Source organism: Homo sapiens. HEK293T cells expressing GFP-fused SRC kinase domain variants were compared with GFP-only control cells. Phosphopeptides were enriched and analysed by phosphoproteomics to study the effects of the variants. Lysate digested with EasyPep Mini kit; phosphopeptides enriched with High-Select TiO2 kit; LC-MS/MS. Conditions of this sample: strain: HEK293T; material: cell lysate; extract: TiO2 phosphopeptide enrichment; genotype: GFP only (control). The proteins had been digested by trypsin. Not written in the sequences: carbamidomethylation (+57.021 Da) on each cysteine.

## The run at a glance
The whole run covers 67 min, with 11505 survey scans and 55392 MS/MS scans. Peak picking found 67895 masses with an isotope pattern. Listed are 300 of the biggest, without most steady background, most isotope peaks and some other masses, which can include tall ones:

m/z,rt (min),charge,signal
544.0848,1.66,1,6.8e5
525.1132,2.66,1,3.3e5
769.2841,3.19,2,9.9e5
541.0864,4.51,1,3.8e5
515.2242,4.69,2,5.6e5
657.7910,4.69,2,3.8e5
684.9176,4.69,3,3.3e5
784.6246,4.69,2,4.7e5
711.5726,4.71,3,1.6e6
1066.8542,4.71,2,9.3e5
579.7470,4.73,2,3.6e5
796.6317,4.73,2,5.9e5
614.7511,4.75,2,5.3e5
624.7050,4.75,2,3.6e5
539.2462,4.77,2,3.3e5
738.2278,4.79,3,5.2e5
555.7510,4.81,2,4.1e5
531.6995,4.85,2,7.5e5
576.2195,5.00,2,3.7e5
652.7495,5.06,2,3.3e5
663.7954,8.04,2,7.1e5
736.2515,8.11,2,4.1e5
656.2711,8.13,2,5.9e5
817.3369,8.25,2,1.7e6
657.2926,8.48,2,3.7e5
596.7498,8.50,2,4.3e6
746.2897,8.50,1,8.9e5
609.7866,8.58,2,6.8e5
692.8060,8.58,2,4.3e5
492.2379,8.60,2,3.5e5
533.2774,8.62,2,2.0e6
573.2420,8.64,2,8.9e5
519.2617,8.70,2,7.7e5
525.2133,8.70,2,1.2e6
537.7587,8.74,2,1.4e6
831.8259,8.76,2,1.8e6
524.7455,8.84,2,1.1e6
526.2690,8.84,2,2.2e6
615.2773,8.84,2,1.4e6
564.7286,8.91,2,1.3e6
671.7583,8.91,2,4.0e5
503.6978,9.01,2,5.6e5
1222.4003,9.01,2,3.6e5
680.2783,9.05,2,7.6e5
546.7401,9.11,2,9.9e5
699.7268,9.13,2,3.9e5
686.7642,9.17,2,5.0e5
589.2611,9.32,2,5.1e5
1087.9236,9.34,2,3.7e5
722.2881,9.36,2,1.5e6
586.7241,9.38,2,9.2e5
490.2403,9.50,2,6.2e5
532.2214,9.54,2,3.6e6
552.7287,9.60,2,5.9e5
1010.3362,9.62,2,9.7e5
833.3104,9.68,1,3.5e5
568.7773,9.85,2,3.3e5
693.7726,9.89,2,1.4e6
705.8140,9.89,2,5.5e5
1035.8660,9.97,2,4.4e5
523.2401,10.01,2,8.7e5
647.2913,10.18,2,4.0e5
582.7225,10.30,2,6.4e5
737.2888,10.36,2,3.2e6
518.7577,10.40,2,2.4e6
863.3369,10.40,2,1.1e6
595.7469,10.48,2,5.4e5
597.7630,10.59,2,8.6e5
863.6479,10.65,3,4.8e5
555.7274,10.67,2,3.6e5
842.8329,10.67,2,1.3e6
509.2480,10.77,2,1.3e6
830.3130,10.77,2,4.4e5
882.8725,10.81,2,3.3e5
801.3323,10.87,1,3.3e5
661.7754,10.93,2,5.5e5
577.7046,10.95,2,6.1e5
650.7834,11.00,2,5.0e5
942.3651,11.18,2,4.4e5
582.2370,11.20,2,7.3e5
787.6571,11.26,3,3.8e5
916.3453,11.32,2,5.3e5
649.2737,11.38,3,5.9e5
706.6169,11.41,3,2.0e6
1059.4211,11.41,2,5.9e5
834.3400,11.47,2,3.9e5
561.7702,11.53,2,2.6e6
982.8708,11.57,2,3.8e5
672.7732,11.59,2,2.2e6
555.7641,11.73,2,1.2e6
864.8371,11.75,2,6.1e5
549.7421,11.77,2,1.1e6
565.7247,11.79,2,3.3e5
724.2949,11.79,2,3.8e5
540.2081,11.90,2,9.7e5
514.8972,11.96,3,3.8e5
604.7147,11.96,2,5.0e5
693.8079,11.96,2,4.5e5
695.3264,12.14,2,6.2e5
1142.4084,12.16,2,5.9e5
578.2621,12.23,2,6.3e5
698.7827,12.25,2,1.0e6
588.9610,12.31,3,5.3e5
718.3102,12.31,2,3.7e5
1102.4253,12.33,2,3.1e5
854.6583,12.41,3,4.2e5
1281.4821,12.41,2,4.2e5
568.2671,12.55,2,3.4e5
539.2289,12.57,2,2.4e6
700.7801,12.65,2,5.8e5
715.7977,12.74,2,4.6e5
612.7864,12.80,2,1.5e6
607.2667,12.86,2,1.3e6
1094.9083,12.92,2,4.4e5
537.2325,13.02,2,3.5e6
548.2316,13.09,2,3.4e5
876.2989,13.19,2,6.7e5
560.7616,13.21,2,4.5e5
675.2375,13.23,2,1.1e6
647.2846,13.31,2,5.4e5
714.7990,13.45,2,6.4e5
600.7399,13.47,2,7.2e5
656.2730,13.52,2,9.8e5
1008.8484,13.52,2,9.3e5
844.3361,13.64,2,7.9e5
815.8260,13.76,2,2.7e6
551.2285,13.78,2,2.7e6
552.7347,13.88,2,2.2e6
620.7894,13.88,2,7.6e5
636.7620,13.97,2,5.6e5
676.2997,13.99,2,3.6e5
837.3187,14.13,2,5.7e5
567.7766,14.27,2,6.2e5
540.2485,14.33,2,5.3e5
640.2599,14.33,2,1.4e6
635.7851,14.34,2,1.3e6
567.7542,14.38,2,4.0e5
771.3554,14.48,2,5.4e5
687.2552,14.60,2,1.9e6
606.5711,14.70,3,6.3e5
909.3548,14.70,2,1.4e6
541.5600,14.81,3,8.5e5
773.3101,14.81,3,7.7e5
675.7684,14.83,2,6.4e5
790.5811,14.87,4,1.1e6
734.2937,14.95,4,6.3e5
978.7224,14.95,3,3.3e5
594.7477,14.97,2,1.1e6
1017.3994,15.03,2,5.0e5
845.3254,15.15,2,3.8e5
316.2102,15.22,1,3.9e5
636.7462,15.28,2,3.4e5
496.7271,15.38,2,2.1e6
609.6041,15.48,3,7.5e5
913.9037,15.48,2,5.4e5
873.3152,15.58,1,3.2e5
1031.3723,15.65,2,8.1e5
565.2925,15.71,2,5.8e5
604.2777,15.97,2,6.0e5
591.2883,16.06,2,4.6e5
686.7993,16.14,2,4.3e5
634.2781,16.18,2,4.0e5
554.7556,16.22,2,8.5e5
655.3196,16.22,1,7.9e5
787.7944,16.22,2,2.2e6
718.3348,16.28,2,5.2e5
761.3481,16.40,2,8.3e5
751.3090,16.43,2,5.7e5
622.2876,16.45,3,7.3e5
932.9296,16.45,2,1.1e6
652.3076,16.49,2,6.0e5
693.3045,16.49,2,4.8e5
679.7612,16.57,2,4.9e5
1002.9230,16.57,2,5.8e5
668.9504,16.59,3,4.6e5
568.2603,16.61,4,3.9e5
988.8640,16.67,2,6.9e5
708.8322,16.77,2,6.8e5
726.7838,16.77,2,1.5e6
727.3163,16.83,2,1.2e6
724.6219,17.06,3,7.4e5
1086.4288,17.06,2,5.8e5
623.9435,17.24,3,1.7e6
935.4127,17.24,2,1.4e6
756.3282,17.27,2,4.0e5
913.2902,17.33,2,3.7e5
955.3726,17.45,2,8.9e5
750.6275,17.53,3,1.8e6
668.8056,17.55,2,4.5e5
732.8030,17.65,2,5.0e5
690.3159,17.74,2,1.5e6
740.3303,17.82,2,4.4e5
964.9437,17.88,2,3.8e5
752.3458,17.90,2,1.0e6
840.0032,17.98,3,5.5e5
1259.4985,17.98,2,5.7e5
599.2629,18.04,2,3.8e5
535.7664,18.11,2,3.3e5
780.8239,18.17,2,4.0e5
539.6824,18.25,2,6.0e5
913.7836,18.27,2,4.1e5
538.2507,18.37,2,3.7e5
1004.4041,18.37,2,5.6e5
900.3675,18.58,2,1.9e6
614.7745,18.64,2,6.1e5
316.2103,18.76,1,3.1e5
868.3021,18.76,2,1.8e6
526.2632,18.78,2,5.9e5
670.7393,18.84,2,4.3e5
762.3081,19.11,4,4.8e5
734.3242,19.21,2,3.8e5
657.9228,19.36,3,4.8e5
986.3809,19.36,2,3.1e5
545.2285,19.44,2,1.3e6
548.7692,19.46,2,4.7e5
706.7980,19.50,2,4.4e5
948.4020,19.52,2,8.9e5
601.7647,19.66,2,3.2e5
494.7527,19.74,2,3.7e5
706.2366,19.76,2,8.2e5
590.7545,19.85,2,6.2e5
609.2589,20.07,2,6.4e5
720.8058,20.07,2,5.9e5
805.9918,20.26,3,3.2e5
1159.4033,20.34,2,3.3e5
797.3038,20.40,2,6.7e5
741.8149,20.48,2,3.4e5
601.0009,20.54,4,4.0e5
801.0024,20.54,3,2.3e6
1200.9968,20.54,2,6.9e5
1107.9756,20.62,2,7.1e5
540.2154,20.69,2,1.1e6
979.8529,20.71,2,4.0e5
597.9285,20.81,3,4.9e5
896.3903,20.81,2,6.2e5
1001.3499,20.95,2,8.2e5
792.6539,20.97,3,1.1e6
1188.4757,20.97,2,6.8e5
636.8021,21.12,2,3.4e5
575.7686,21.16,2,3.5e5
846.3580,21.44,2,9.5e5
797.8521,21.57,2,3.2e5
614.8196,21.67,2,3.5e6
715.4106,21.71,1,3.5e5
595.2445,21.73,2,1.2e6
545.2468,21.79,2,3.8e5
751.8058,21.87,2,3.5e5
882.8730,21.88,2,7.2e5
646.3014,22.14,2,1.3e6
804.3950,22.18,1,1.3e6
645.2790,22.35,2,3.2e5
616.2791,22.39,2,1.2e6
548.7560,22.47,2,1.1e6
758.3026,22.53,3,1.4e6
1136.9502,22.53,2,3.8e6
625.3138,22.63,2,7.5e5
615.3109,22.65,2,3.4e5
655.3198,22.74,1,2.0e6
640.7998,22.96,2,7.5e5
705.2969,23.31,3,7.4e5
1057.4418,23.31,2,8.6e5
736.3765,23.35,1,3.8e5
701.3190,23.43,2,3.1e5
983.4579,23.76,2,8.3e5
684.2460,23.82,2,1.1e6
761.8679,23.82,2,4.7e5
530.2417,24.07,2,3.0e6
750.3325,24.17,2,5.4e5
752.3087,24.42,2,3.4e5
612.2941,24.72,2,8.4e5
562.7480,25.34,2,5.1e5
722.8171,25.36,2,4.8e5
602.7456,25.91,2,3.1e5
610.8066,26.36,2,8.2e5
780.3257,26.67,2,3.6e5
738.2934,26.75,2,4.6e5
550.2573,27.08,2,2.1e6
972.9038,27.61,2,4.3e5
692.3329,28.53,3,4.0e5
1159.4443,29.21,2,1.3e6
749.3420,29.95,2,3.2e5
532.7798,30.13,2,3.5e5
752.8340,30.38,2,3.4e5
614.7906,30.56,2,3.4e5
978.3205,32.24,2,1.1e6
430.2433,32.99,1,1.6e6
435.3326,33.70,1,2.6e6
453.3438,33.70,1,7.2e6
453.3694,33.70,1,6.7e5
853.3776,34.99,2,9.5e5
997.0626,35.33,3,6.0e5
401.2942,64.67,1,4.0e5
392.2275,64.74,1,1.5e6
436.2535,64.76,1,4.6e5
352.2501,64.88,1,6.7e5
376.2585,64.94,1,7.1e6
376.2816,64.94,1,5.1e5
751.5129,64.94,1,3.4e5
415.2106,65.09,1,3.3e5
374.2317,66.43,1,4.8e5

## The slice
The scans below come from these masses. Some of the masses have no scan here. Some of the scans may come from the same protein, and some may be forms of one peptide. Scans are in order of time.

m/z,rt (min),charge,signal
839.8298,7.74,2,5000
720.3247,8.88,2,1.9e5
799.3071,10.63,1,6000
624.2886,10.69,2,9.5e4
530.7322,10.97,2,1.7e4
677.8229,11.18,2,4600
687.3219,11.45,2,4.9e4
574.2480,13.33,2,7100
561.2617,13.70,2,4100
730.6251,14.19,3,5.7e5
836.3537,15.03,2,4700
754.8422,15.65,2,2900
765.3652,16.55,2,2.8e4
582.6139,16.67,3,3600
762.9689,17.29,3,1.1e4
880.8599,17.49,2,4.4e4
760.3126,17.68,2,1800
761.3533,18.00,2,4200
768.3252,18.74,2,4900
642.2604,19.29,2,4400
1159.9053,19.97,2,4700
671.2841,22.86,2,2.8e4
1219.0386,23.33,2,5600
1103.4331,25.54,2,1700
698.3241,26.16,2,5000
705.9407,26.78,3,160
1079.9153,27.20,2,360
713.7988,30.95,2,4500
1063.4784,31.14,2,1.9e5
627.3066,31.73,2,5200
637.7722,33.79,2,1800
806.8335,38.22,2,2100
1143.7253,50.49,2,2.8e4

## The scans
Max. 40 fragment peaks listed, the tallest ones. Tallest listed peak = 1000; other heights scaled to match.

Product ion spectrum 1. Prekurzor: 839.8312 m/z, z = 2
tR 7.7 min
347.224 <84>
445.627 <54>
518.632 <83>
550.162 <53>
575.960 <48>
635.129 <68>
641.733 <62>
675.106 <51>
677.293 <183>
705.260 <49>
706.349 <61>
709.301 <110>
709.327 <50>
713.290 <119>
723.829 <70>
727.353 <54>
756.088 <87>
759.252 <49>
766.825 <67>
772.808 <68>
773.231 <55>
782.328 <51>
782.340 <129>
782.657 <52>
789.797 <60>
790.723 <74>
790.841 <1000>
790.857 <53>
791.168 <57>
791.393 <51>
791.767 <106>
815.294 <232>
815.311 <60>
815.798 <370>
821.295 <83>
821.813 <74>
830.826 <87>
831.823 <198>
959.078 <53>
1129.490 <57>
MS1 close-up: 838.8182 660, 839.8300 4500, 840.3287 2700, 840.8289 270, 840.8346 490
Assigned peaks: y(3) = 347.224, y(11) = 1129.490, y(13)^2 = 677.293, b(5) = 550.162, prec-H3PO4^2 = 790.841, prec-H2O^2 = 830.826
Assignment: ASS[+79.9663]HSSQTQGGGS[+79.9663]VTK
Assignment confidence: less likely, 20%
Other possibilities: ASS[+79.9663]HSSQT[+79.9663]QGGGSVTK (less likely, 10%); ASS[+79.9663]HSSQTQGGGSVT[+79.9663]K (less likely, 5%); ASS[+79.9663]HSS[+79.9663]QTQGGGSVTK (less likely, 5%)

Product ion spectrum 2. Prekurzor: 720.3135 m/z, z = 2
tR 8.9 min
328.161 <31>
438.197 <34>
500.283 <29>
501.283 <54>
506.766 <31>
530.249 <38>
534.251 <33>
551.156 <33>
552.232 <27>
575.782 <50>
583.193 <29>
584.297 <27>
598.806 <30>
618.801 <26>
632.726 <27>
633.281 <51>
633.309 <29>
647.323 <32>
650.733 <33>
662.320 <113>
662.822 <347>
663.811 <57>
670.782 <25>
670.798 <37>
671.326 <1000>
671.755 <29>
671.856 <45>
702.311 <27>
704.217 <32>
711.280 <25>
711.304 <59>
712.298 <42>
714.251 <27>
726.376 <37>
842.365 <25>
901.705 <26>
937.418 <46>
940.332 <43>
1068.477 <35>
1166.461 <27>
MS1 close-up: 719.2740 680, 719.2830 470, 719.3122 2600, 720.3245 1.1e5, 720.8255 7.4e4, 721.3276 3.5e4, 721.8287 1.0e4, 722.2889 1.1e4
Assigned peaks: y(4) = 500.283, y(6) = 726.376, y(10)^2 = 633.281, b(6) = 714.251, b(8) = 940.332, y(10)-H3PO4^2 = 584.297, b(8)-H3PO4 = 842.365, b(10)-H3PO4^2 = 534.251, prec-H3PO4^2 = 671.326, prec-H2O^2 = 711.304
Assignment: SSS[+79.9663]SERPEPQQK
Assignment confidence: about even, 45%
Other possibilities: SSSS[+79.9663]ERPEPQQK (about even, 40%)

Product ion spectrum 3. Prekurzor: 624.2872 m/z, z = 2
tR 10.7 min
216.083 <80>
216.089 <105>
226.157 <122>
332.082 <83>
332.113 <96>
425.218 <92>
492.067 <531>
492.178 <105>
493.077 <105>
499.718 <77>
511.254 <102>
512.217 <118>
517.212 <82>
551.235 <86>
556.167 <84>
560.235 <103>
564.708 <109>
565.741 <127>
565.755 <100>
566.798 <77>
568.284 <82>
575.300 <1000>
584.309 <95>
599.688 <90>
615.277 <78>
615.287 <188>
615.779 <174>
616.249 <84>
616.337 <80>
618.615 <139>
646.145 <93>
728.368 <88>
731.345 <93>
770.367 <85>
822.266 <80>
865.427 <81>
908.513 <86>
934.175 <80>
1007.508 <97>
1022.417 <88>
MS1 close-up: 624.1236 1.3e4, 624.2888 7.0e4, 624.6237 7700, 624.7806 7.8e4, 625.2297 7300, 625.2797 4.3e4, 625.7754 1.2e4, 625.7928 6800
Assigned peaks: y(10) = 1022.417, y(11)^2 = 560.235, b(2) = 226.157, b(11)^2 = 551.235, y(8)-H3PO4 = 770.367, y(11)-H3PO4^2 = 511.254, prec-H3PO4^2 = 575.300, prec-H2O^2 = 615.277, prec-NH3^2 = 615.779
Assignment: KPGPSGPSES[+79.9663]PK
Assignment confidence: less likely, 35%
Other possibilities: KPGPS[+79.9663]GPSESPK (less likely, 25%); KPGPSGPS[+79.9663]ESPK (less likely, 25%)

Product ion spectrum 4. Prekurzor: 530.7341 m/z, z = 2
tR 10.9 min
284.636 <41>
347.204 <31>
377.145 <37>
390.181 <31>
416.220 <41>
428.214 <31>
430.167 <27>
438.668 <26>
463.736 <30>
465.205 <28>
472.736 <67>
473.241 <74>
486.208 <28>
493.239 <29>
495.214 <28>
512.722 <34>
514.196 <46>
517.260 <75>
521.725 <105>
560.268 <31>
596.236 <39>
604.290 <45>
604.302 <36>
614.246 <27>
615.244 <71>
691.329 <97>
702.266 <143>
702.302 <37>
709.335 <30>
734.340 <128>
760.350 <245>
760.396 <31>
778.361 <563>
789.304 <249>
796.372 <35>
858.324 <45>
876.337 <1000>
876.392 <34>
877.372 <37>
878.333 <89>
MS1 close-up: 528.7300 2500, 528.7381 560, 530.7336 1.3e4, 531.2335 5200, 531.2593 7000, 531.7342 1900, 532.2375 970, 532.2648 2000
Assigned peaks: y(4) = 514.196, y(5) = 615.244, y(6) = 702.266, y(7) = 789.304, y(8) = 876.337, y(8)^2 = 438.668, y(9)^2 = 495.214, y(4)-H3PO4 = 416.220, y(5)-H3PO4 = 517.260, y(6)-H3PO4 = 604.290, y(7)-H3PO4 = 691.329, y(8)-H3PO4 = 778.361, y(8)-H2O = 858.324, y(9)-H2O^2 = 486.208, b(5)-H2O = 428.214, prec-H2O^2 = 521.725
Assignment: ALSSSTS[+79.9663]AEK
Assignment confidence: almost certain, 98%
Other possibilities: nothing close

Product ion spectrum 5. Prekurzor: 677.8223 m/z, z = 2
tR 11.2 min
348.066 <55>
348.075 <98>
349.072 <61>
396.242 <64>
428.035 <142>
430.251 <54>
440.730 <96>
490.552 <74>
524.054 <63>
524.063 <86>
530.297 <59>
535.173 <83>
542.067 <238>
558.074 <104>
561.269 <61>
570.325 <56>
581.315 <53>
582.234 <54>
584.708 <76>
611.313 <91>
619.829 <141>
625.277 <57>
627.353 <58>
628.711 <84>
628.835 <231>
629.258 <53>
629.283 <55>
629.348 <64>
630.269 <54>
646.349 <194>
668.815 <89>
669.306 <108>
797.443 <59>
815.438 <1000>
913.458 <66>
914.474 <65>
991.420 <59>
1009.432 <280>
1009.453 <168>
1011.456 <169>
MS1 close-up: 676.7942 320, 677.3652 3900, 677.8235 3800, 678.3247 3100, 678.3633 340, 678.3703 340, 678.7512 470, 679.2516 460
Assigned peaks: y(6) = 646.349, y(9) = 1011.456, y(9)-H3PO4 = 913.458, y(10)-H2O^2 = 561.269, b(6)-H3PO4 = 611.313, b(9)-NH3 = 991.420, prec-H3PO4^2 = 628.835, prec-H2O^2 = 668.815, prec-NH3^2 = 669.306
Assignment: TNKPST[+79.9663]PTTATR
Assignment confidence: about even, 40%
Other possibilities: TNKPS[+79.9663]TPTTATR (less likely, 15%)

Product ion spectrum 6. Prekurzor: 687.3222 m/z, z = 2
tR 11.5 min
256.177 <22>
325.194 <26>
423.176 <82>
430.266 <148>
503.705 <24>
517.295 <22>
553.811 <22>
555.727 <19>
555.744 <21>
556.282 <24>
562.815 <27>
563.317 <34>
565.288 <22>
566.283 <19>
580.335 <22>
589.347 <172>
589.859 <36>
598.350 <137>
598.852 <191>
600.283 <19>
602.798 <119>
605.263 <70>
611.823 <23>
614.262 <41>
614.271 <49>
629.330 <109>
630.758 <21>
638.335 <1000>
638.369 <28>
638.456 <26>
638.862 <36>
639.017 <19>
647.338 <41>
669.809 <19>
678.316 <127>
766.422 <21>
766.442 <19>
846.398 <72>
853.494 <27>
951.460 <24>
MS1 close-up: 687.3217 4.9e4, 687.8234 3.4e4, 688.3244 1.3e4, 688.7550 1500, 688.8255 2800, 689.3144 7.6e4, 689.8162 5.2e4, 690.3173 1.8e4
Assigned peaks: y(4) = 430.266, y(8) = 951.460, b(2) = 256.177, b(3) = 423.176, b(10)^2 = 614.271, y(8)-H3PO4 = 853.494, b(3)-H3PO4 = 325.194, b(7)-H3PO4 = 846.398, b(9)-H2O^2 = 555.727, b(10)-H3PO4^2 = 565.288, b(10)-H2O^2 = 605.263, prec-H3PO4^2 = 638.335, prec-H2O^2 = 678.316
Assignment: VRS[+79.9663]PTRS[+79.9663]PSVK
Assignment confidence: more likely than not, 75%
Other possibilities: VRS[+79.9663]PT[+79.9663]RSPSVK (less likely, 15%)

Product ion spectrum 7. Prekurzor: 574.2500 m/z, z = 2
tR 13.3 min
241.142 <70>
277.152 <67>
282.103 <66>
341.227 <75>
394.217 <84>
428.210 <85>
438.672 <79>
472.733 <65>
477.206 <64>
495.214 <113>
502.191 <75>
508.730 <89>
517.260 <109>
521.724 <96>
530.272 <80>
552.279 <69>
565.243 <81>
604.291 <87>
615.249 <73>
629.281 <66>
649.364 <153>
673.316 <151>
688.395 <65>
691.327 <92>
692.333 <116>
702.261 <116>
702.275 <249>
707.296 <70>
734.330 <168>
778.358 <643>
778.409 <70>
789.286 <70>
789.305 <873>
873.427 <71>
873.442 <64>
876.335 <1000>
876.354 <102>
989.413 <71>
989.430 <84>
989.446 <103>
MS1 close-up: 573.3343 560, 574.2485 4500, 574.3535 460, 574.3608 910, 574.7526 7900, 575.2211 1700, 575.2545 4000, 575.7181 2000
Relative to scan 4, this peptide measures about 87.03 Da heavier. The peaks in common include that scan's y(5), y(6), y(7), y(8), y(8)^2 and y(9)^2.
Assigned peaks: y(5) = 615.249, y(6) = 702.275, y(7) = 789.305, y(8) = 876.335, y(8)^2 = 438.672, y(9) = 989.413, y(9)^2 = 495.214, y(5)-H3PO4 = 517.260, y(6)-H3PO4 = 604.291, y(7)-H3PO4 = 691.327, y(8)-H3PO4 = 778.358, y(10)-H2O^2 = 521.724, b(5)-H2O = 428.210, prec-H2O^2 = 565.243
Assignment: SALSSSTS[+79.9663]AEK
Assignment confidence: more likely than not, 65%
Other possibilities: SALSSST[+79.9663]SAEK (less likely, 30%)

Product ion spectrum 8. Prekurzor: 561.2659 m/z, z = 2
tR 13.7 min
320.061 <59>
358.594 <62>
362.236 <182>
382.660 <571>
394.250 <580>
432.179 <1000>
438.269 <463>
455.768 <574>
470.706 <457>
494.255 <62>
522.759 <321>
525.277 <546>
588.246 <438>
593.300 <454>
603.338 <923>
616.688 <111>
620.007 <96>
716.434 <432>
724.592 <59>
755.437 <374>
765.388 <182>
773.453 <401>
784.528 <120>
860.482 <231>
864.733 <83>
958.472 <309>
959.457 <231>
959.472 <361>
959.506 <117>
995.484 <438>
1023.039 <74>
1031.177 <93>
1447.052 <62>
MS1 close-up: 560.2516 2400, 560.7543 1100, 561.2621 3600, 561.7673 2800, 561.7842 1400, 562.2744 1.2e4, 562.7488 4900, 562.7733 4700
Assigned peaks: y(3) = 362.236, y(9) = 958.472, b(6) = 593.300, y(6)-H3PO4 = 603.338, y(7)-H3PO4 = 716.434, y(8)-H3PO4 = 773.453, y(9)-H3PO4 = 860.482, y(9)+i = 959.472
Assignment: YSGLTAS[+79.9663]SKK
Assignment confidence: more likely than not, 65%
Other possibilities: YSGLT[+79.9663]ASSKK (less likely, 25%); YSGLTASS[+79.9663]KK (less likely, 5%)

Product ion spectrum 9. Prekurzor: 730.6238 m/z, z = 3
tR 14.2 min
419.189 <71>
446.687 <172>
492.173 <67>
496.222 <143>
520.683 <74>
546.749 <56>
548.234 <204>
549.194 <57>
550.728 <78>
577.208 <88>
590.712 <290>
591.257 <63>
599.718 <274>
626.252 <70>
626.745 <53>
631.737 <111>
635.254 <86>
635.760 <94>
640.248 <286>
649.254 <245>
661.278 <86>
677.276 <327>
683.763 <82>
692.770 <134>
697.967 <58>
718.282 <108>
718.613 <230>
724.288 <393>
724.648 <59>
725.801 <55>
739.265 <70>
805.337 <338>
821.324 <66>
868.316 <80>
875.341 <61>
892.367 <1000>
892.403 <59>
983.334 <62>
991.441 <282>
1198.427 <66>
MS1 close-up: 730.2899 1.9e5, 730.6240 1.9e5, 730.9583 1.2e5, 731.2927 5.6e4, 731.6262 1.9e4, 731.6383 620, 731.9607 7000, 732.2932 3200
Assigned peaks: none
Assignment: unknown

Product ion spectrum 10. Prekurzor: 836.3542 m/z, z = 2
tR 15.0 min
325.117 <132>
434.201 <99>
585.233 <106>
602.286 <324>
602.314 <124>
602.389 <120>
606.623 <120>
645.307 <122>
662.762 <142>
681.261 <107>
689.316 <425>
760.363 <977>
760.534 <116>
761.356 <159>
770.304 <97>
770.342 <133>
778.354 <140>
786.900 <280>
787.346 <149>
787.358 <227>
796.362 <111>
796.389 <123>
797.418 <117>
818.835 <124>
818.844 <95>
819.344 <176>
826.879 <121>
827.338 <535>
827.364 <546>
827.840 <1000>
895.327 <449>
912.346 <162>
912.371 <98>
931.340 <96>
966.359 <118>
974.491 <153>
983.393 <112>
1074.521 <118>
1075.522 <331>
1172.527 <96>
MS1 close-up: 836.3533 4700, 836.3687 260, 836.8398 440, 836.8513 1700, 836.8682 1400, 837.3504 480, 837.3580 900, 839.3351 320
Assigned peaks: y(5) = 602.286, y(6) = 689.316, y(7) = 760.363, y(10) = 1074.521, b(9) = 912.346, b(10) = 983.393, b(9)-NH3 = 895.327, b(10)-NH3 = 966.359, prec-H3PO4^2 = 787.358, prec-H2O^2 = 827.338, prec-NH3^2 = 827.840
Assignment: QSSGS[+79.9663]ATNVASTPDNR
Assignment confidence: about even, 45%
Other possibilities: QS[+79.9663]SGSATNVASTPDNR (less likely, 20%); QSS[+79.9663]GSATNVASTPDNR (less likely, 20%)

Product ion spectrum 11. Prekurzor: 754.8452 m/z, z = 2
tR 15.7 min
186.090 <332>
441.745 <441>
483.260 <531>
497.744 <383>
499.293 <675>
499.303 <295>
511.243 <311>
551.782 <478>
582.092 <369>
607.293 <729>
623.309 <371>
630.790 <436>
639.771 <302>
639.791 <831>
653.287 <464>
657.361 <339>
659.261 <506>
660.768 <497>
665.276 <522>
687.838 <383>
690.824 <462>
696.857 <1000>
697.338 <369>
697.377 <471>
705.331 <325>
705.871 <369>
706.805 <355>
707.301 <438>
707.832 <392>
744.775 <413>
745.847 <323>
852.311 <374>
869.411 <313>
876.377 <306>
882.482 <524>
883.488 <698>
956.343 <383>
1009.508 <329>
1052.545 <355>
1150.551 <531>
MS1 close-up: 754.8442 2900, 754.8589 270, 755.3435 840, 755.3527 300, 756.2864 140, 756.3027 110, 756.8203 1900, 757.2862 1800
Assigned peaks: y(4) = 499.303, y(6) = 657.361, y(8) = 882.482, y(8)^2 = 441.745, y(11)^2 = 639.791, b(7) = 852.311, y(9)-H3PO4^2 = 483.260, y(10)-H3PO4 = 1052.545, y(11)-H2O^2 = 630.790, prec-H2O^2 = 745.847
Assignment: ETQST[+79.9663]PQSAPQVR
Assignment confidence: about even, 60%
Other possibilities: ETQS[+79.9663]TPQSAPQVR (less likely, 35%)

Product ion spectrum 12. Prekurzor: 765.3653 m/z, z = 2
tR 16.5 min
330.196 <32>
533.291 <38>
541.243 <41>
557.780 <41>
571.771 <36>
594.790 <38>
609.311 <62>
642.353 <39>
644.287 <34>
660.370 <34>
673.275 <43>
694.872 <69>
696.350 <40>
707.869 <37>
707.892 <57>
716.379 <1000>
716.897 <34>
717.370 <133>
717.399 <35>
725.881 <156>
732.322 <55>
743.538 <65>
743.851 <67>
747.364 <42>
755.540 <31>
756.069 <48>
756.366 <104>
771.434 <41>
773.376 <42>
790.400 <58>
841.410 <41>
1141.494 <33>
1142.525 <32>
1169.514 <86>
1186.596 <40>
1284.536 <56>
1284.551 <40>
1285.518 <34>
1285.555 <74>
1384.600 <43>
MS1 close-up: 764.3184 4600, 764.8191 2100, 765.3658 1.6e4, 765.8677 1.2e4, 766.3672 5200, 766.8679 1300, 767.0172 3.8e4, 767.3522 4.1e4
Assigned peaks: y(5) = 533.291, y(7) = 790.400, b(10) = 1169.514, b(11) = 1284.551, y(7)-NH3 = 773.376, y(11)-H3PO4^2 = 609.311, b(6)-H3PO4 = 642.353, prec-H3PO4^2 = 716.379, prec-H2O^2 = 756.366
Assignment: TLTRTS[+79.9663]QETADVK
Assignment confidence: about even, 40%
Other possibilities: TLT[+79.9663]RTSQETADVK (less likely, 30%); TLTRT[+79.9663]SQETADVK (less likely, 15%)

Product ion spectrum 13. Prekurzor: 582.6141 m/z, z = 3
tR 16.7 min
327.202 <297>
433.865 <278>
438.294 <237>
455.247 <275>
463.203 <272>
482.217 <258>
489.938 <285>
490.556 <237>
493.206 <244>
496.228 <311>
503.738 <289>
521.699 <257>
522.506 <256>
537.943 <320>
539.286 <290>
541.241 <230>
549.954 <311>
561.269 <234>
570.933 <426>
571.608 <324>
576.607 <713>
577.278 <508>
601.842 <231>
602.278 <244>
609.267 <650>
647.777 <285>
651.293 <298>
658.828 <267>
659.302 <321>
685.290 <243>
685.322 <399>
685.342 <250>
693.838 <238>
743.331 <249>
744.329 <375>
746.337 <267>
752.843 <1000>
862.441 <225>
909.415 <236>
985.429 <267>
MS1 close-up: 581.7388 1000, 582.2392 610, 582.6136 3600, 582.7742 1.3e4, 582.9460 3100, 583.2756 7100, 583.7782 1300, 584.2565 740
Assigned peaks: y(5) = 609.267, y(6) = 746.337, y(13)^2 = 752.843, y(3)-H3PO4 = 327.202, y(8)-NH3 = 985.429, y(8)-NH3^2 = 493.206, y(13)-NH3^2 = 744.329, b(13)-NH3^2 = 743.331, prec-H3PO4^3 = 549.954, prec-H2O^3 = 576.607
Assignment: QLTSNTVQQHPST[+79.9663]PK
Assignment confidence: more likely than not, 75%
Other possibilities: QLTSNTVQQHPS[+79.9663]TPK (less likely, 15%)

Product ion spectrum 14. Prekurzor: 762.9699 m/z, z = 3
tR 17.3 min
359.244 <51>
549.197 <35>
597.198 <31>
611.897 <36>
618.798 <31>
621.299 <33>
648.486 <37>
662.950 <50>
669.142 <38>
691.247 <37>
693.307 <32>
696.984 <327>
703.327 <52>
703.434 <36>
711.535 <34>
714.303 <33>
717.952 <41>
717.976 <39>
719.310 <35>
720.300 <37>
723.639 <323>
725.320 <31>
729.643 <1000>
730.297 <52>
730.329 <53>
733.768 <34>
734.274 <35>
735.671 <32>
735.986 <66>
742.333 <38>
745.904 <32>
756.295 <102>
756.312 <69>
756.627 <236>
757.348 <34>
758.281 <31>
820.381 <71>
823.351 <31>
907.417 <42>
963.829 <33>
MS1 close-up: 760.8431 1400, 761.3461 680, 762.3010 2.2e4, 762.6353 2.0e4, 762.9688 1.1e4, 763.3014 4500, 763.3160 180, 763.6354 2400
Assigned peaks: y(3) = 359.244, y(8) = 820.381, y(9) = 907.417, y(16)^2 = 823.351, b(18)^2 = 963.829, prec-H3PO4^3 = 729.643, prec-H2O^3 = 756.295, prec-NH3^3 = 756.627
Assignment: NSS[+79.9663]RDSGRGDS[+79.9663]VSDSGSDALR at M+2
Assignment confidence: less likely, 15%
Other possibilities: NS[+79.9663]SRDSGRGDS[+79.9663]VSDSGSDALR at M+2 (less likely, 15%); NSS[+79.9663]RDS[+79.9663]GRGDSVSDSGSDALR at M+2 (less likely, 10%); NS[+79.9663]SRDS[+79.9663]GRGDSVSDSGSDALR at M+2 (less likely, 10%)

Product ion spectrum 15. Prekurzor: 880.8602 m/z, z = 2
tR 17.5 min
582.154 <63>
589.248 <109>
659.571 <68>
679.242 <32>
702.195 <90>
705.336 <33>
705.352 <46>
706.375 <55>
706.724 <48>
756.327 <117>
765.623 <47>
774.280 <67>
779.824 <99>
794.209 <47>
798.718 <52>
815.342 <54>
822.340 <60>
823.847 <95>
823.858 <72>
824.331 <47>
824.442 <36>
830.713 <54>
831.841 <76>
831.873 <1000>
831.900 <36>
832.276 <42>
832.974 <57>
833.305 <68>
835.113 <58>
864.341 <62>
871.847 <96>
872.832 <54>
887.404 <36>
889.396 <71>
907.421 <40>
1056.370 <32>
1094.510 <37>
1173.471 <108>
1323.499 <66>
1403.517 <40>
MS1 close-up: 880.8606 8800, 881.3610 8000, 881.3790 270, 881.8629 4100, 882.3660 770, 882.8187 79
Assigned peaks: y(7) = 705.352, y(9) = 907.421, y(11) = 1173.471, y(15)^2 = 779.824, b(10) = 1056.370, y(9)-H2O = 889.396, b(8)-H3PO4 = 756.327, prec-H3PO4^2 = 831.873, prec-H2O^2 = 871.847
Assignment: DSGRGDS[+79.9663]VSDSGSDALR
Assignment confidence: more likely than not, 65%
Other possibilities: DSGRGDSVS[+79.9663]DSGSDALR (less likely, 20%)

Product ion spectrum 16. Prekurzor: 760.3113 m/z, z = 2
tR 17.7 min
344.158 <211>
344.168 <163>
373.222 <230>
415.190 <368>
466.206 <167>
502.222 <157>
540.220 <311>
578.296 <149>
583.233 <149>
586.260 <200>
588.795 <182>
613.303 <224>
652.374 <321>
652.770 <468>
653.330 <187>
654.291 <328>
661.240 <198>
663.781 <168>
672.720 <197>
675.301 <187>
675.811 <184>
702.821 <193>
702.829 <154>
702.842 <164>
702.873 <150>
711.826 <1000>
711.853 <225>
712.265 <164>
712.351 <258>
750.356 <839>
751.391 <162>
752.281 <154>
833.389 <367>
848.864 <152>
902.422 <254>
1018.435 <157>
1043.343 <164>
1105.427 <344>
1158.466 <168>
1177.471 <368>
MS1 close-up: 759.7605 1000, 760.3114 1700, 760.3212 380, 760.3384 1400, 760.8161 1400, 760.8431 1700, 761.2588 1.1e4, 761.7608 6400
Assigned peaks: y(3) = 373.222, y(4) = 540.220, y(6) = 750.356, y(9) = 1105.427, y(11)^2 = 652.770, b(4) = 344.158, b(5) = 415.190, b(6) = 502.222, y(6)-H3PO4 = 652.374, y(7)-H3PO4 = 833.389, y(10)-H2O = 1158.466
Assignment: SGAQASST[+79.9663]PLS[+79.9663]PTR
Assignment confidence: about even, 55%
Other possibilities: SGAQAS[+79.9663]STPLS[+79.9663]PTR (less likely, 25%); SGAQASS[+79.9663]TPLS[+79.9663]PTR (less likely, 15%)

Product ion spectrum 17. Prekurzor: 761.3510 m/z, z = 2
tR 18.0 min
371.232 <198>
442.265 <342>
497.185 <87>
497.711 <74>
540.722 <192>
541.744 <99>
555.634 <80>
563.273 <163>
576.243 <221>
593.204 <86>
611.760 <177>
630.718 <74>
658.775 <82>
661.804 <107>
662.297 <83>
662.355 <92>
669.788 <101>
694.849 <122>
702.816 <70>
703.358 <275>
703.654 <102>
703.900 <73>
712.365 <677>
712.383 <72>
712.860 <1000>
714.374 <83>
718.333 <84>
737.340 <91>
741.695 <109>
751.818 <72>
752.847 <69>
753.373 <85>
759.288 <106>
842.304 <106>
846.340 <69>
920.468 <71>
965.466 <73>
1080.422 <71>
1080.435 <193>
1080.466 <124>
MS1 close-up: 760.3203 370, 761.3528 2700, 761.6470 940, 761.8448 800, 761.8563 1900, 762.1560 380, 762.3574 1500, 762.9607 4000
Assigned peaks: y(7) = 759.288, y(8) = 846.340, y(10) = 1080.435, y(10)^2 = 540.722, y(11)^2 = 576.243, y(12)^2 = 611.760, b(4) = 371.232, b(5) = 442.265, prec-H3PO4^2 = 712.365, prec-NH3^2 = 752.847, prec-H3PO4^2+i = 712.860
Assignment: SLVAAPHSSSSS[+79.9663]PSK
Assignment confidence: less likely, 20%
Other possibilities: SLVAAPHSSSSSPS[+79.9663]K (less likely, 10%); SLVAAPHSSSS[+79.9663]SPSK (less likely, 10%); SLVAAPHSS[+79.9663]SSSPSK (less likely, 10%)

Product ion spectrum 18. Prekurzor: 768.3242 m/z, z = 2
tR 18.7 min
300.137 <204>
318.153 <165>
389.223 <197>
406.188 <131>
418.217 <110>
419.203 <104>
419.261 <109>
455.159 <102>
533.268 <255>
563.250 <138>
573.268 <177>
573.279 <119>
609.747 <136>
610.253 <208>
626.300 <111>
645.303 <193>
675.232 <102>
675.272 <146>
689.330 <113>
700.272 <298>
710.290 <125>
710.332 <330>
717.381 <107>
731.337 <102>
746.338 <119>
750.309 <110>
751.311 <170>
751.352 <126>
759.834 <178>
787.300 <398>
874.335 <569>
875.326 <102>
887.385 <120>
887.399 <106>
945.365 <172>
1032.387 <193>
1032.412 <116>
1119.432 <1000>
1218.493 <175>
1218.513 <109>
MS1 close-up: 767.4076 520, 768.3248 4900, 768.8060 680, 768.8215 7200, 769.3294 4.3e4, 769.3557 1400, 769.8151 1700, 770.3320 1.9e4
Assigned peaks: y(5) = 533.268, y(6) = 700.272, y(7) = 787.300, y(8) = 874.335, y(9) = 945.365, y(10) = 1032.387, y(11) = 1119.432, y(12) = 1218.493, y(12)^2 = 609.747, y(13)^2 = 675.272, b(3) = 318.153, y(7)-H3PO4 = 689.330, y(14)-NH3^2 = 710.290, b(3)-H2O = 300.137, b(6)-H2O = 573.268, b(8)-H2O = 731.337
Assignment: VSMVSSASSS[+79.9663]PSSSR
Assignment confidence: highly likely, 90%
Other possibilities: nothing close

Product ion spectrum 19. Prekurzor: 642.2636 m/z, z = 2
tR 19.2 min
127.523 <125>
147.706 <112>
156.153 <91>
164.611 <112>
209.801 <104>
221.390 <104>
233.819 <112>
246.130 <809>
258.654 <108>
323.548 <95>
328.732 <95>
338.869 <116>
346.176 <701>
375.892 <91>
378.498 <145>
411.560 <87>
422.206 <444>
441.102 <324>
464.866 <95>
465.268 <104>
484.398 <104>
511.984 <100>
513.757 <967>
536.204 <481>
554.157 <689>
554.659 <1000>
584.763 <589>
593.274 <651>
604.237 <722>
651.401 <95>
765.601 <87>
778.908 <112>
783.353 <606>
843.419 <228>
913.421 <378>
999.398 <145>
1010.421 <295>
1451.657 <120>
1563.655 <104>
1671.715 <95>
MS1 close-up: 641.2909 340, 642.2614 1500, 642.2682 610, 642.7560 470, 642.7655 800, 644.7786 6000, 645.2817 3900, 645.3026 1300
Assigned peaks: y(6) = 843.419, y(7) = 1010.421, b(4) = 441.102, prec-H3PO4^2 = 593.274
Assignment: ASDS[+79.9663]HKCDKR
Assignment confidence: about even, 55%
Other possibilities: nothing close

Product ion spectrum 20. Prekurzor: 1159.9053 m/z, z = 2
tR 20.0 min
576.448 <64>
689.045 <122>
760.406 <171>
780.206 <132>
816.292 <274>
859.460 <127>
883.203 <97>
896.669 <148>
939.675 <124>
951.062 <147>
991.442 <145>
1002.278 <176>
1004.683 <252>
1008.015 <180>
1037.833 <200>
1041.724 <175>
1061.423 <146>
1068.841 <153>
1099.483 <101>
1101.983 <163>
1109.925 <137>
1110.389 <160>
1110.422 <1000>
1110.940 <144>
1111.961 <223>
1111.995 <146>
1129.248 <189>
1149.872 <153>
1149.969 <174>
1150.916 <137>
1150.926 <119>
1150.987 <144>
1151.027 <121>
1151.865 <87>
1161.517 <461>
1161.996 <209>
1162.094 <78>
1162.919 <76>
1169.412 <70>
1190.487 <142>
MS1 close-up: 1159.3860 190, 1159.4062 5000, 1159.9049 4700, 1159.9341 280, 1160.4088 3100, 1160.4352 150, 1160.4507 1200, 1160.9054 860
Assigned peaks: none
Assignment: not identified

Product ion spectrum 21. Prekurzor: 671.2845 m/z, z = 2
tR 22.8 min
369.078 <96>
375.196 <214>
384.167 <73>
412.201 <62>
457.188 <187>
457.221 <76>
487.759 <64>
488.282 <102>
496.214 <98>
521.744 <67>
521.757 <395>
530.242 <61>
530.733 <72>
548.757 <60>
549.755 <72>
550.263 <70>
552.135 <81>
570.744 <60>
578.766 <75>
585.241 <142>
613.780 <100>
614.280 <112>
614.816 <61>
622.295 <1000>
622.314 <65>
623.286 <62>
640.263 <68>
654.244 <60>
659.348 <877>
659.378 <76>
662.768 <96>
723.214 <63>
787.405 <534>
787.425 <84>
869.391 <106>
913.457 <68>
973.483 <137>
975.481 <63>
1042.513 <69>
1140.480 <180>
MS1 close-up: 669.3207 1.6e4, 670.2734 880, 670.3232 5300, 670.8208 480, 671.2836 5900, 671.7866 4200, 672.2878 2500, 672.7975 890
Assigned peaks: y(4) = 375.196, y(5) = 488.282, y(7) = 659.348, y(8) = 787.405, y(9) = 973.483, y(10) = 1140.480, y(10)^2 = 570.744, b(3) = 369.078, y(10)-H3PO4 = 1042.513, y(10)-H3PO4^2 = 521.757, b(5)-H3PO4 = 585.241, b(6)-NH3 = 723.214, b(8)-H3PO4 = 869.391, prec-H3PO4^2 = 622.295, prec-NH3^2 = 662.768
Assignment: SNS[+79.9663]WQGNLGGNK
Assignment confidence: almost certain, 99%
Other possibilities: nothing close

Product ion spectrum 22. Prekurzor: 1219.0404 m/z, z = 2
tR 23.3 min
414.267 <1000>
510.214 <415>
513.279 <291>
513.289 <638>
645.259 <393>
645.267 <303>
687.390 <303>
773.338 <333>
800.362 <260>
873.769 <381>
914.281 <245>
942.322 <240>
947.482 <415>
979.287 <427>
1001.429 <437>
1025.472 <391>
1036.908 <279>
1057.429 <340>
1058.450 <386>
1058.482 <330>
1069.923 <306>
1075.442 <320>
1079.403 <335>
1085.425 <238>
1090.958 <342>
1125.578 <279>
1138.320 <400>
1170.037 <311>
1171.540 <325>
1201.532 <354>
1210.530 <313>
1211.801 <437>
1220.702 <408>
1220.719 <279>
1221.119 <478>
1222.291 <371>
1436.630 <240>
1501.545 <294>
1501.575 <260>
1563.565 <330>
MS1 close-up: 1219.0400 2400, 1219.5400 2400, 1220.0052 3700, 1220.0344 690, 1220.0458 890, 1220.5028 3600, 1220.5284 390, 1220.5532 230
Assigned peaks: y(4) = 414.267, y(15) = 1436.630, b(7) = 645.267, b(10) = 1001.429, b(11) = 1058.450, prec-H3PO4^2 = 1170.037, prec-NH3^2 = 1210.530
Assignment: ACASPSAQVEGSPVAGS[+79.9663]DGSQPAVK
Assignment confidence: less likely, 30%
Other possibilities: ACASPSAQVEGSPVAGSDGS[+79.9663]QPAVK (less likely, 15%); ACASPSAQVEGS[+79.9663]PVAGSDGSQPAVK (less likely, 15%)

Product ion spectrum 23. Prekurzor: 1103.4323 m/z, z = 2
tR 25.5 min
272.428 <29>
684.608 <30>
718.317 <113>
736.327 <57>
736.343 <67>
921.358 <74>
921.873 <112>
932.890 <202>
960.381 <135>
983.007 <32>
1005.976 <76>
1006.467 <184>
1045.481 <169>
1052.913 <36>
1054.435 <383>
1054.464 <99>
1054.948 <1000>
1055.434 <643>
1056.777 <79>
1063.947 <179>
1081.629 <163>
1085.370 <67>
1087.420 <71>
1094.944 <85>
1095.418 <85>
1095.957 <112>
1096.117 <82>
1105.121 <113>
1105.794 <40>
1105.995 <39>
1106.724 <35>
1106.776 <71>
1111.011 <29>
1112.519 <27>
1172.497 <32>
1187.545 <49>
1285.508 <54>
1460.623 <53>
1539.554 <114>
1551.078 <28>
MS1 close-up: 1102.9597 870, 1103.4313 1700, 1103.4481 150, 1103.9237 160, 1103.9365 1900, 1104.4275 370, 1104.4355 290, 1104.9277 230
Assigned peaks: y(6) = 736.327, y(11) = 1285.508, y(13) = 1539.554, b(8) = 921.358, y(6)-H2O = 718.317, y(11)-H3PO4 = 1187.545, b(7)-H2O = 736.343, prec-H3PO4^2 = 1054.435
Assignment: HNSNITSS[+79.9663]PLS[+79.9663]GDENNMTK
Assignment confidence: less likely, 30%
Other possibilities: HNSNITS[+79.9663]SPLS[+79.9663]GDENNMTK (less likely, 10%); HNS[+79.9663]NITSSPLS[+79.9663]GDENNMTK (less likely, 5%)

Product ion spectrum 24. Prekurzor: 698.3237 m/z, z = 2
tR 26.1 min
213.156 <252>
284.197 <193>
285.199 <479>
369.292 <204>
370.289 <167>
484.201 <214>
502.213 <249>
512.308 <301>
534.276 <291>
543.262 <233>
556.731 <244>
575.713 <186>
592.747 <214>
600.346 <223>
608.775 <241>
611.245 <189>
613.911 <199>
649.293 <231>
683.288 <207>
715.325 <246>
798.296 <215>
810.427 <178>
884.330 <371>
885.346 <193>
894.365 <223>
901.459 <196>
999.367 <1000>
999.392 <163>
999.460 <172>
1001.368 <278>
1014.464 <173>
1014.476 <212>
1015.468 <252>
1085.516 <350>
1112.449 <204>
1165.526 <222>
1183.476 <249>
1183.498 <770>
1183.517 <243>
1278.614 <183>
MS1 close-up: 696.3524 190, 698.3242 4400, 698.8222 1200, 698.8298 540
Assigned peaks: y(5) = 611.245, y(8) = 884.330, y(9) = 999.367, y(10) = 1112.449, y(10)^2 = 556.731, y(11) = 1183.498, b(3) = 284.197, b(5) = 512.308, y(10)-H3PO4 = 1014.476, y(11)-H3PO4 = 1085.516, y(11)-H3PO4^2 = 543.262
Assignment: VIAIDSDAES[+79.9663]PAK
Assignment confidence: highly likely, 90%
Other possibilities: nothing close

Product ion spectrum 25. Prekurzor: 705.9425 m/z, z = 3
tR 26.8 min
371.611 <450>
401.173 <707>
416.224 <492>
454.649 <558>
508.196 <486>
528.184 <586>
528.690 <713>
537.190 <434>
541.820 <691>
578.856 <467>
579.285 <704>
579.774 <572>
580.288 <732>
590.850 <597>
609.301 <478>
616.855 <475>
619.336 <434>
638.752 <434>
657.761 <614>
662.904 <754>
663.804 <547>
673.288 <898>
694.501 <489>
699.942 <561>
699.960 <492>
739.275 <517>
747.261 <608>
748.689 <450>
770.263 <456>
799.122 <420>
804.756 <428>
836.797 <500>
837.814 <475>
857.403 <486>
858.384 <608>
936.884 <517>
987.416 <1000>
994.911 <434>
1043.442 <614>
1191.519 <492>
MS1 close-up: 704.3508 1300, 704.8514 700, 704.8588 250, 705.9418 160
Assigned peaks: y(4) = 416.224, y(5) = 579.285, y(9) = 1043.442, b(5)^2 = 371.611, b(8)^2 = 537.190, b(7)-H2O^2 = 454.649, b(8)-H2O^2 = 528.184, b(11)-H3PO4^2 = 638.752, prec-H3PO4^3 = 673.288, prec-H2O^3 = 699.942, b(8)-H2O^2+i = 528.690
Assignment: CEERS[+79.9663]PSFGEDYYGPSR
Assignment confidence: more likely than not, 75%
Other possibilities: CEERSPS[+79.9663]FGEDYYGPSR (less likely, 15%)

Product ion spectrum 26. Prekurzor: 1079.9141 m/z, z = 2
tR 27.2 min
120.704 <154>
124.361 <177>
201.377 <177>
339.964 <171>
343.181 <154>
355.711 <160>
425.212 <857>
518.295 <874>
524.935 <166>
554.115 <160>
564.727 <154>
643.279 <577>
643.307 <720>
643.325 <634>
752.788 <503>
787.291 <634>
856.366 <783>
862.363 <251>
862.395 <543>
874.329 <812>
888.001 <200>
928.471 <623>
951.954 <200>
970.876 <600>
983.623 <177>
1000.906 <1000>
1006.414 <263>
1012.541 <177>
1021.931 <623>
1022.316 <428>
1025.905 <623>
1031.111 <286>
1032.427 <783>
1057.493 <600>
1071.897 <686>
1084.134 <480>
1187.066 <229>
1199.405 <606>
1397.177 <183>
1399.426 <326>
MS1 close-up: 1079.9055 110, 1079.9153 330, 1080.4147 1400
Assigned peaks: y(7) = 787.291, y(8) = 874.329, y(11) = 1199.405, y(18)^2 = 970.876, b(6) = 643.279
Assignment: SMNPNVSMVS[+79.9663]SASSS[+79.9663]PSSSR
Assignment confidence: less likely, 15%
Other possibilities: SMNPNVSMVS[+79.9663]SASSSPS[+79.9663]SSR (less likely, 10%); SMNPNVSMVS[+79.9663]SASSSPSSS[+79.9663]R (less likely, 10%); SMNPNVSMVS[+79.9663]SASSSPSS[+79.9663]SR (less likely, 10%)

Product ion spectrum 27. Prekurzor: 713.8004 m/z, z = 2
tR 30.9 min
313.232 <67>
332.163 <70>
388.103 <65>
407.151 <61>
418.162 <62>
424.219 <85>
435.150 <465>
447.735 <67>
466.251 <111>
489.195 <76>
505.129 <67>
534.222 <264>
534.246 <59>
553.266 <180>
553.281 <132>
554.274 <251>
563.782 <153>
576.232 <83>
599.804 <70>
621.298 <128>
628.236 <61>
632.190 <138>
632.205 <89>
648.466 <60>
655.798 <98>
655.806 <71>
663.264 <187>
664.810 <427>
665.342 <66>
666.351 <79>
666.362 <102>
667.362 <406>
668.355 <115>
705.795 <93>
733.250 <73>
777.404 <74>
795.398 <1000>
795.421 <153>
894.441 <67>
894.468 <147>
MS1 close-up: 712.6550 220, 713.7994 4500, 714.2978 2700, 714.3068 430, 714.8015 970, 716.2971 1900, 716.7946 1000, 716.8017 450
Assigned peaks: y(4) = 553.266, y(5) = 666.362, y(6) = 795.398, y(7) = 894.468, y(7)^2 = 447.735, b(5) = 632.190, y(6)-H2O = 777.404, y(9)-H3PO4^2 = 563.782, y(10)-H3PO4^2 = 621.298, b(4)-H3PO4 = 435.150, b(5)-H3PO4 = 534.222, b(6)-H3PO4 = 663.264, prec-H3PO4^2 = 664.810
Assignment: SDS[+79.9663]YVELSQYR
Assignment confidence: highly likely, 90%
Other possibilities: S[+79.9663]DSYVELSQYR (less likely, 10%)

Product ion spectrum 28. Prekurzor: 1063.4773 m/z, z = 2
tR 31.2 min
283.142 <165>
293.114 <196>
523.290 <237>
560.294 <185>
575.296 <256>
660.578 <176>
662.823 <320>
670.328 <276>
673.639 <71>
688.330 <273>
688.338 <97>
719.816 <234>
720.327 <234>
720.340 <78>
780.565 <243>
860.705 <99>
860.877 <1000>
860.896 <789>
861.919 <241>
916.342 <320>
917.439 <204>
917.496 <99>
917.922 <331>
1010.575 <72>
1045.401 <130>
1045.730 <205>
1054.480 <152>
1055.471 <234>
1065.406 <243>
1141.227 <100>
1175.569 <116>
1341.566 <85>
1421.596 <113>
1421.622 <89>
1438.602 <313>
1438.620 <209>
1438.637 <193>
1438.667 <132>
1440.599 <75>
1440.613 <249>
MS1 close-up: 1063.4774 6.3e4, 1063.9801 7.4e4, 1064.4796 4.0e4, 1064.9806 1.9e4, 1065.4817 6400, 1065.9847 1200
Assigned peaks: y(8) = 916.342, y(12) = 1341.566, y(13) = 1438.620, y(13)^2 = 719.816, y(16)^2 = 860.877, b(2) = 293.114, b(6) = 688.330, y(13)-NH3 = 1421.596, prec-H2O^2 = 1054.480, PGQ internal = 283.142, PPLSQ internal = 523.290
Assignment: EYIPGQPPLSQSSDSS[+79.9663]PTR
Assignment confidence: about even, 50%
Other possibilities: EYIPGQPPLSQSSDS[+79.9663]SPTR (less likely, 15%); EYIPGQPPLSQSSDSSPT[+79.9663]R (less likely, 10%); EYIPGQPPLSQSS[+79.9663]DSSPTR (less likely, 10%)

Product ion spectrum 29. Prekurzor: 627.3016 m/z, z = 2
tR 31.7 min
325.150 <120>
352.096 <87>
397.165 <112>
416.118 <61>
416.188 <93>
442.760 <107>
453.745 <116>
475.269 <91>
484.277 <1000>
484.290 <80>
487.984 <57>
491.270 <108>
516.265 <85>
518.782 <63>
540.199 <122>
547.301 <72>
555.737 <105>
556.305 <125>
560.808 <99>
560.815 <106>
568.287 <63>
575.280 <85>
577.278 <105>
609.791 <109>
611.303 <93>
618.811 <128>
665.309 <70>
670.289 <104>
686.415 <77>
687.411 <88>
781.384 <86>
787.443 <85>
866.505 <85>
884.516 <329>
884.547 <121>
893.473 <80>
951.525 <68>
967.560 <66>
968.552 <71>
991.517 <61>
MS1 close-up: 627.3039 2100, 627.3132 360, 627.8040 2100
Assigned peaks: y(6) = 686.415, y(7) = 787.443, y(8) = 884.516, y(8)^2 = 442.760, y(8)-H2O = 866.505, y(9)-H3PO4 = 967.560, y(9)-H3PO4^2 = 484.277, b(3)-H2O = 352.096
Assignment: TST[+79.9663]PTTDLPIK
Assignment confidence: more likely than not, 80%
Other possibilities: TS[+79.9663]TPTTDLPIK (less likely, 5%)

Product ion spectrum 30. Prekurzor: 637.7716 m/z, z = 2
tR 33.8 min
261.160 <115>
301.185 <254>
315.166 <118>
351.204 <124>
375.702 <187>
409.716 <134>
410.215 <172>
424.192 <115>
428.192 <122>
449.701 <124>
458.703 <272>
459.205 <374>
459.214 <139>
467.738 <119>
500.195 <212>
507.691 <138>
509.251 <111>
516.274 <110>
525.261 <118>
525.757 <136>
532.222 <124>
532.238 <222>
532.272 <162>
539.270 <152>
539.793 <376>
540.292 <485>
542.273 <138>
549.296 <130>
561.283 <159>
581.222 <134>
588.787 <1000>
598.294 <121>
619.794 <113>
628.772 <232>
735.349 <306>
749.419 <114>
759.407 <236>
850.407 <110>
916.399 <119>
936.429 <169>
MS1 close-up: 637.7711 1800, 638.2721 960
Assigned peaks: y(4) = 500.195, y(7)^2 = 424.192, y(8)^2 = 507.691, y(9)^2 = 581.222, b(2) = 261.160, y(5)-H3PO4 = 539.270, y(7)-H3PO4 = 749.419, y(8)-H3PO4 = 916.399, y(8)-H3PO4^2 = 458.703, y(9)-H3PO4^2 = 532.238, prec-H3PO4^2 = 588.787, prec-H2O^2 = 628.772
Assignment: LFS[+79.9663]PLHS[+79.9663]GTR
Assignment confidence: highly likely, 85%
Other possibilities: LFS[+79.9663]PLHSGT[+79.9663]R (less likely, 10%)

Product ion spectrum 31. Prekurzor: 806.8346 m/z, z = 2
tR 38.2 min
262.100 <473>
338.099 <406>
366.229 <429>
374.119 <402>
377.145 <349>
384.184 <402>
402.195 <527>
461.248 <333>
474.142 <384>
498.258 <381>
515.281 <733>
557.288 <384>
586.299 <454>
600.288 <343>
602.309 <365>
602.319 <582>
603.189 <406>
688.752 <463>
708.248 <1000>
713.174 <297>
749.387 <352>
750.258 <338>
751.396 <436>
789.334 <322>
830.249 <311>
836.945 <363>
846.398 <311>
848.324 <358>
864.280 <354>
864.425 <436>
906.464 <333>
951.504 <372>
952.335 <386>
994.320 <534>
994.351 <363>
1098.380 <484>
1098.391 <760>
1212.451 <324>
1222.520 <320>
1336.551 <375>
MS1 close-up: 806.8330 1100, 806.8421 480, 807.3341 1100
Assigned peaks: y(2) = 262.100, y(7) = 864.280, y(9) = 1098.391, b(4) = 402.195, b(5) = 515.281, b(6) = 602.319, b(7) = 749.387, b(8) = 864.425, b(11) = 1222.520, y(3)-NH3 = 374.119, y(8)-NH3 = 994.320, b(4)-H2O = 384.184, b(5)-NH3 = 498.258, b(8)-H2O = 846.398, FDN internal = 377.145, DNED internal = 474.142
Assignment: NSSLLSFDNEDENE
Assignment confidence: almost certain, 99%
Other possibilities: nothing close

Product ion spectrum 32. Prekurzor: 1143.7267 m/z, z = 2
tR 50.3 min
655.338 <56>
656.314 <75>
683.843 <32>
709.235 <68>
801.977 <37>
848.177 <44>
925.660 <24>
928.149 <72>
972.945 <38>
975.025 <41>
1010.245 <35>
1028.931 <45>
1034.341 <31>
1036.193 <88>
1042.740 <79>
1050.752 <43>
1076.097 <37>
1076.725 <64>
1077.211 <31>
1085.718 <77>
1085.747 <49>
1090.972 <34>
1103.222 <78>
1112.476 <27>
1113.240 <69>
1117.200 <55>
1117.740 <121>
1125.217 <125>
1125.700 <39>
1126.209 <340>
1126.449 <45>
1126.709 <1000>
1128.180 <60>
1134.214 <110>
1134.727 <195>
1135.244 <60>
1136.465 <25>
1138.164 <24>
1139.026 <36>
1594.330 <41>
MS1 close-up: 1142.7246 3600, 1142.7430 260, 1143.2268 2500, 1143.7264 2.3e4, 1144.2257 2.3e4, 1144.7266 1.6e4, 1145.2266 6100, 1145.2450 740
Assigned peaks: none
Assignment: no confident match

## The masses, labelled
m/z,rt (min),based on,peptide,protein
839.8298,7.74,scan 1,ASS[+79.9663]HSSQTQGGGS[+79.9663]VTK (only a guess),"LMNA, if the peptide is right"
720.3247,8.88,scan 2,SSS[+79.9663]SERPEPQQK (site uncertain),SRPK2
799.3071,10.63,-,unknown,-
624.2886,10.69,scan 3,KPGPSGPSES[+79.9663]PK (site uncertain),CHAMP1
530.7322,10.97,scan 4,ALSSSTS[+79.9663]AEK,EI24
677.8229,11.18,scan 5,TNKPST[+79.9663]PTTATR (only a guess),"SPAST, if the peptide is right"
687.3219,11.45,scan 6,VRS[+79.9663]PTRS[+79.9663]PSVK (site uncertain),KMT2A
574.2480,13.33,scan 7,SALSSSTS[+79.9663]AEK (site uncertain),EI24
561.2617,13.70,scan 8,YSGLTAS[+79.9663]SKK (site uncertain),KIAA1143
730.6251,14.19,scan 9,unknown,-
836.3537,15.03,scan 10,QSSGS[+79.9663]ATNVASTPDNR (site uncertain),CLASP1
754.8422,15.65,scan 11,ETQST[+79.9663]PQSAPQVR (site uncertain),RASAL2
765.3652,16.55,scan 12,TLTRTS[+79.9663]QETADVK (site uncertain),NUP93
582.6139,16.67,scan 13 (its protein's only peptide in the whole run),QLTSNTVQQHPST[+79.9663]PK (site uncertain),NFAT5 (rests on one peptide)
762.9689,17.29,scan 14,NSS[+79.9663]RDSGRGDS[+79.9663]VSDSGSDALR at M+2 (only a guess),"PDCD4, if the peptide is right"
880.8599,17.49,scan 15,DSGRGDS[+79.9663]VSDSGSDALR (site uncertain),PDCD4
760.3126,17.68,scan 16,SGAQASST[+79.9663]PLS[+79.9663]PTR (site uncertain),LMNA
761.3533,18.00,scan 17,SLVAAPHSSSSS[+79.9663]PSK (only a guess),"GAPVD1, if the peptide is right"
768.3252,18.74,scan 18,VSMVSSASSS[+79.9663]PSSSR,SATB2
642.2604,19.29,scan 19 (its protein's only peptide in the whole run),ASDS[+79.9663]HKCDKR (uncertain),"TIRAP, if the peptide is right (rests on one peptide)"
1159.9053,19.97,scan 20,unknown,-
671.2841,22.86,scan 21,SNS[+79.9663]WQGNLGGNK,ADAM22 (or a close relative)
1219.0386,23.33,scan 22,ACASPSAQVEGSPVAGS[+79.9663]DGSQPAVK (only a guess),"LRWD1, if the peptide is right"
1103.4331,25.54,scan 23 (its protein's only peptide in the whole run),HNSNITSS[+79.9663]PLS[+79.9663]GDENNMTK (only a guess),"ARHGAP11A, if the peptide is right (rests on one peptide)"
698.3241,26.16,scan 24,VIAIDSDAES[+79.9663]PAK,RBL1
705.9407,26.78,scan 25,CEERS[+79.9663]PSFGEDYYGPSR (site uncertain),CLK3
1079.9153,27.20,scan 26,SMNPNVSMVS[+79.9663]SASSS[+79.9663]PSSSR (only a guess),"SATB2, if the peptide is right"
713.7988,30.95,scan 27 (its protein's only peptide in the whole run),SDS[+79.9663]YVELSQYR (site uncertain),NCBP2 (rests on one peptide)
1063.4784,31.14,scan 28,EYIPGQPPLSQSSDSS[+79.9663]PTR (site uncertain),EPRS1
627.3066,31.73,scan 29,TST[+79.9663]PTTDLPIK (site uncertain),SATB2
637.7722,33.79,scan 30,LFS[+79.9663]PLHS[+79.9663]GTR (site uncertain),KMT2A
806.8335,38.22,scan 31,NSSLLSFDNEDENE,KIAA1143
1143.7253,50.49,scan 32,unknown,-

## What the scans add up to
- Scans 4 and 7: 2 peptides of Etoposide-induced protein 2.4 homolog (EI24, O14681). These scans cover residues 313-323 of its 340 residues.
- Scans 6 and 30: 2 peptides of Histone-lysine N-methyltransferase 2A (KMT2A, Q03164). These scans cover residues 159-169 and 678-687 of its 3969 residues.
- Scans 8 and 31: 2 peptides of Uncharacterized protein KIAA1143 (KIAA1143, Q96AT1). These scans cover residues 109-118 and 141-154 of its 154 residues.
- Scans 18 and 29: 2 peptides of DNA-binding protein SATB2 (SATB2, Q9UPW6). These scans cover residues 445-459 and 465-475 of its 733 residues. Scan 26 may belong here too.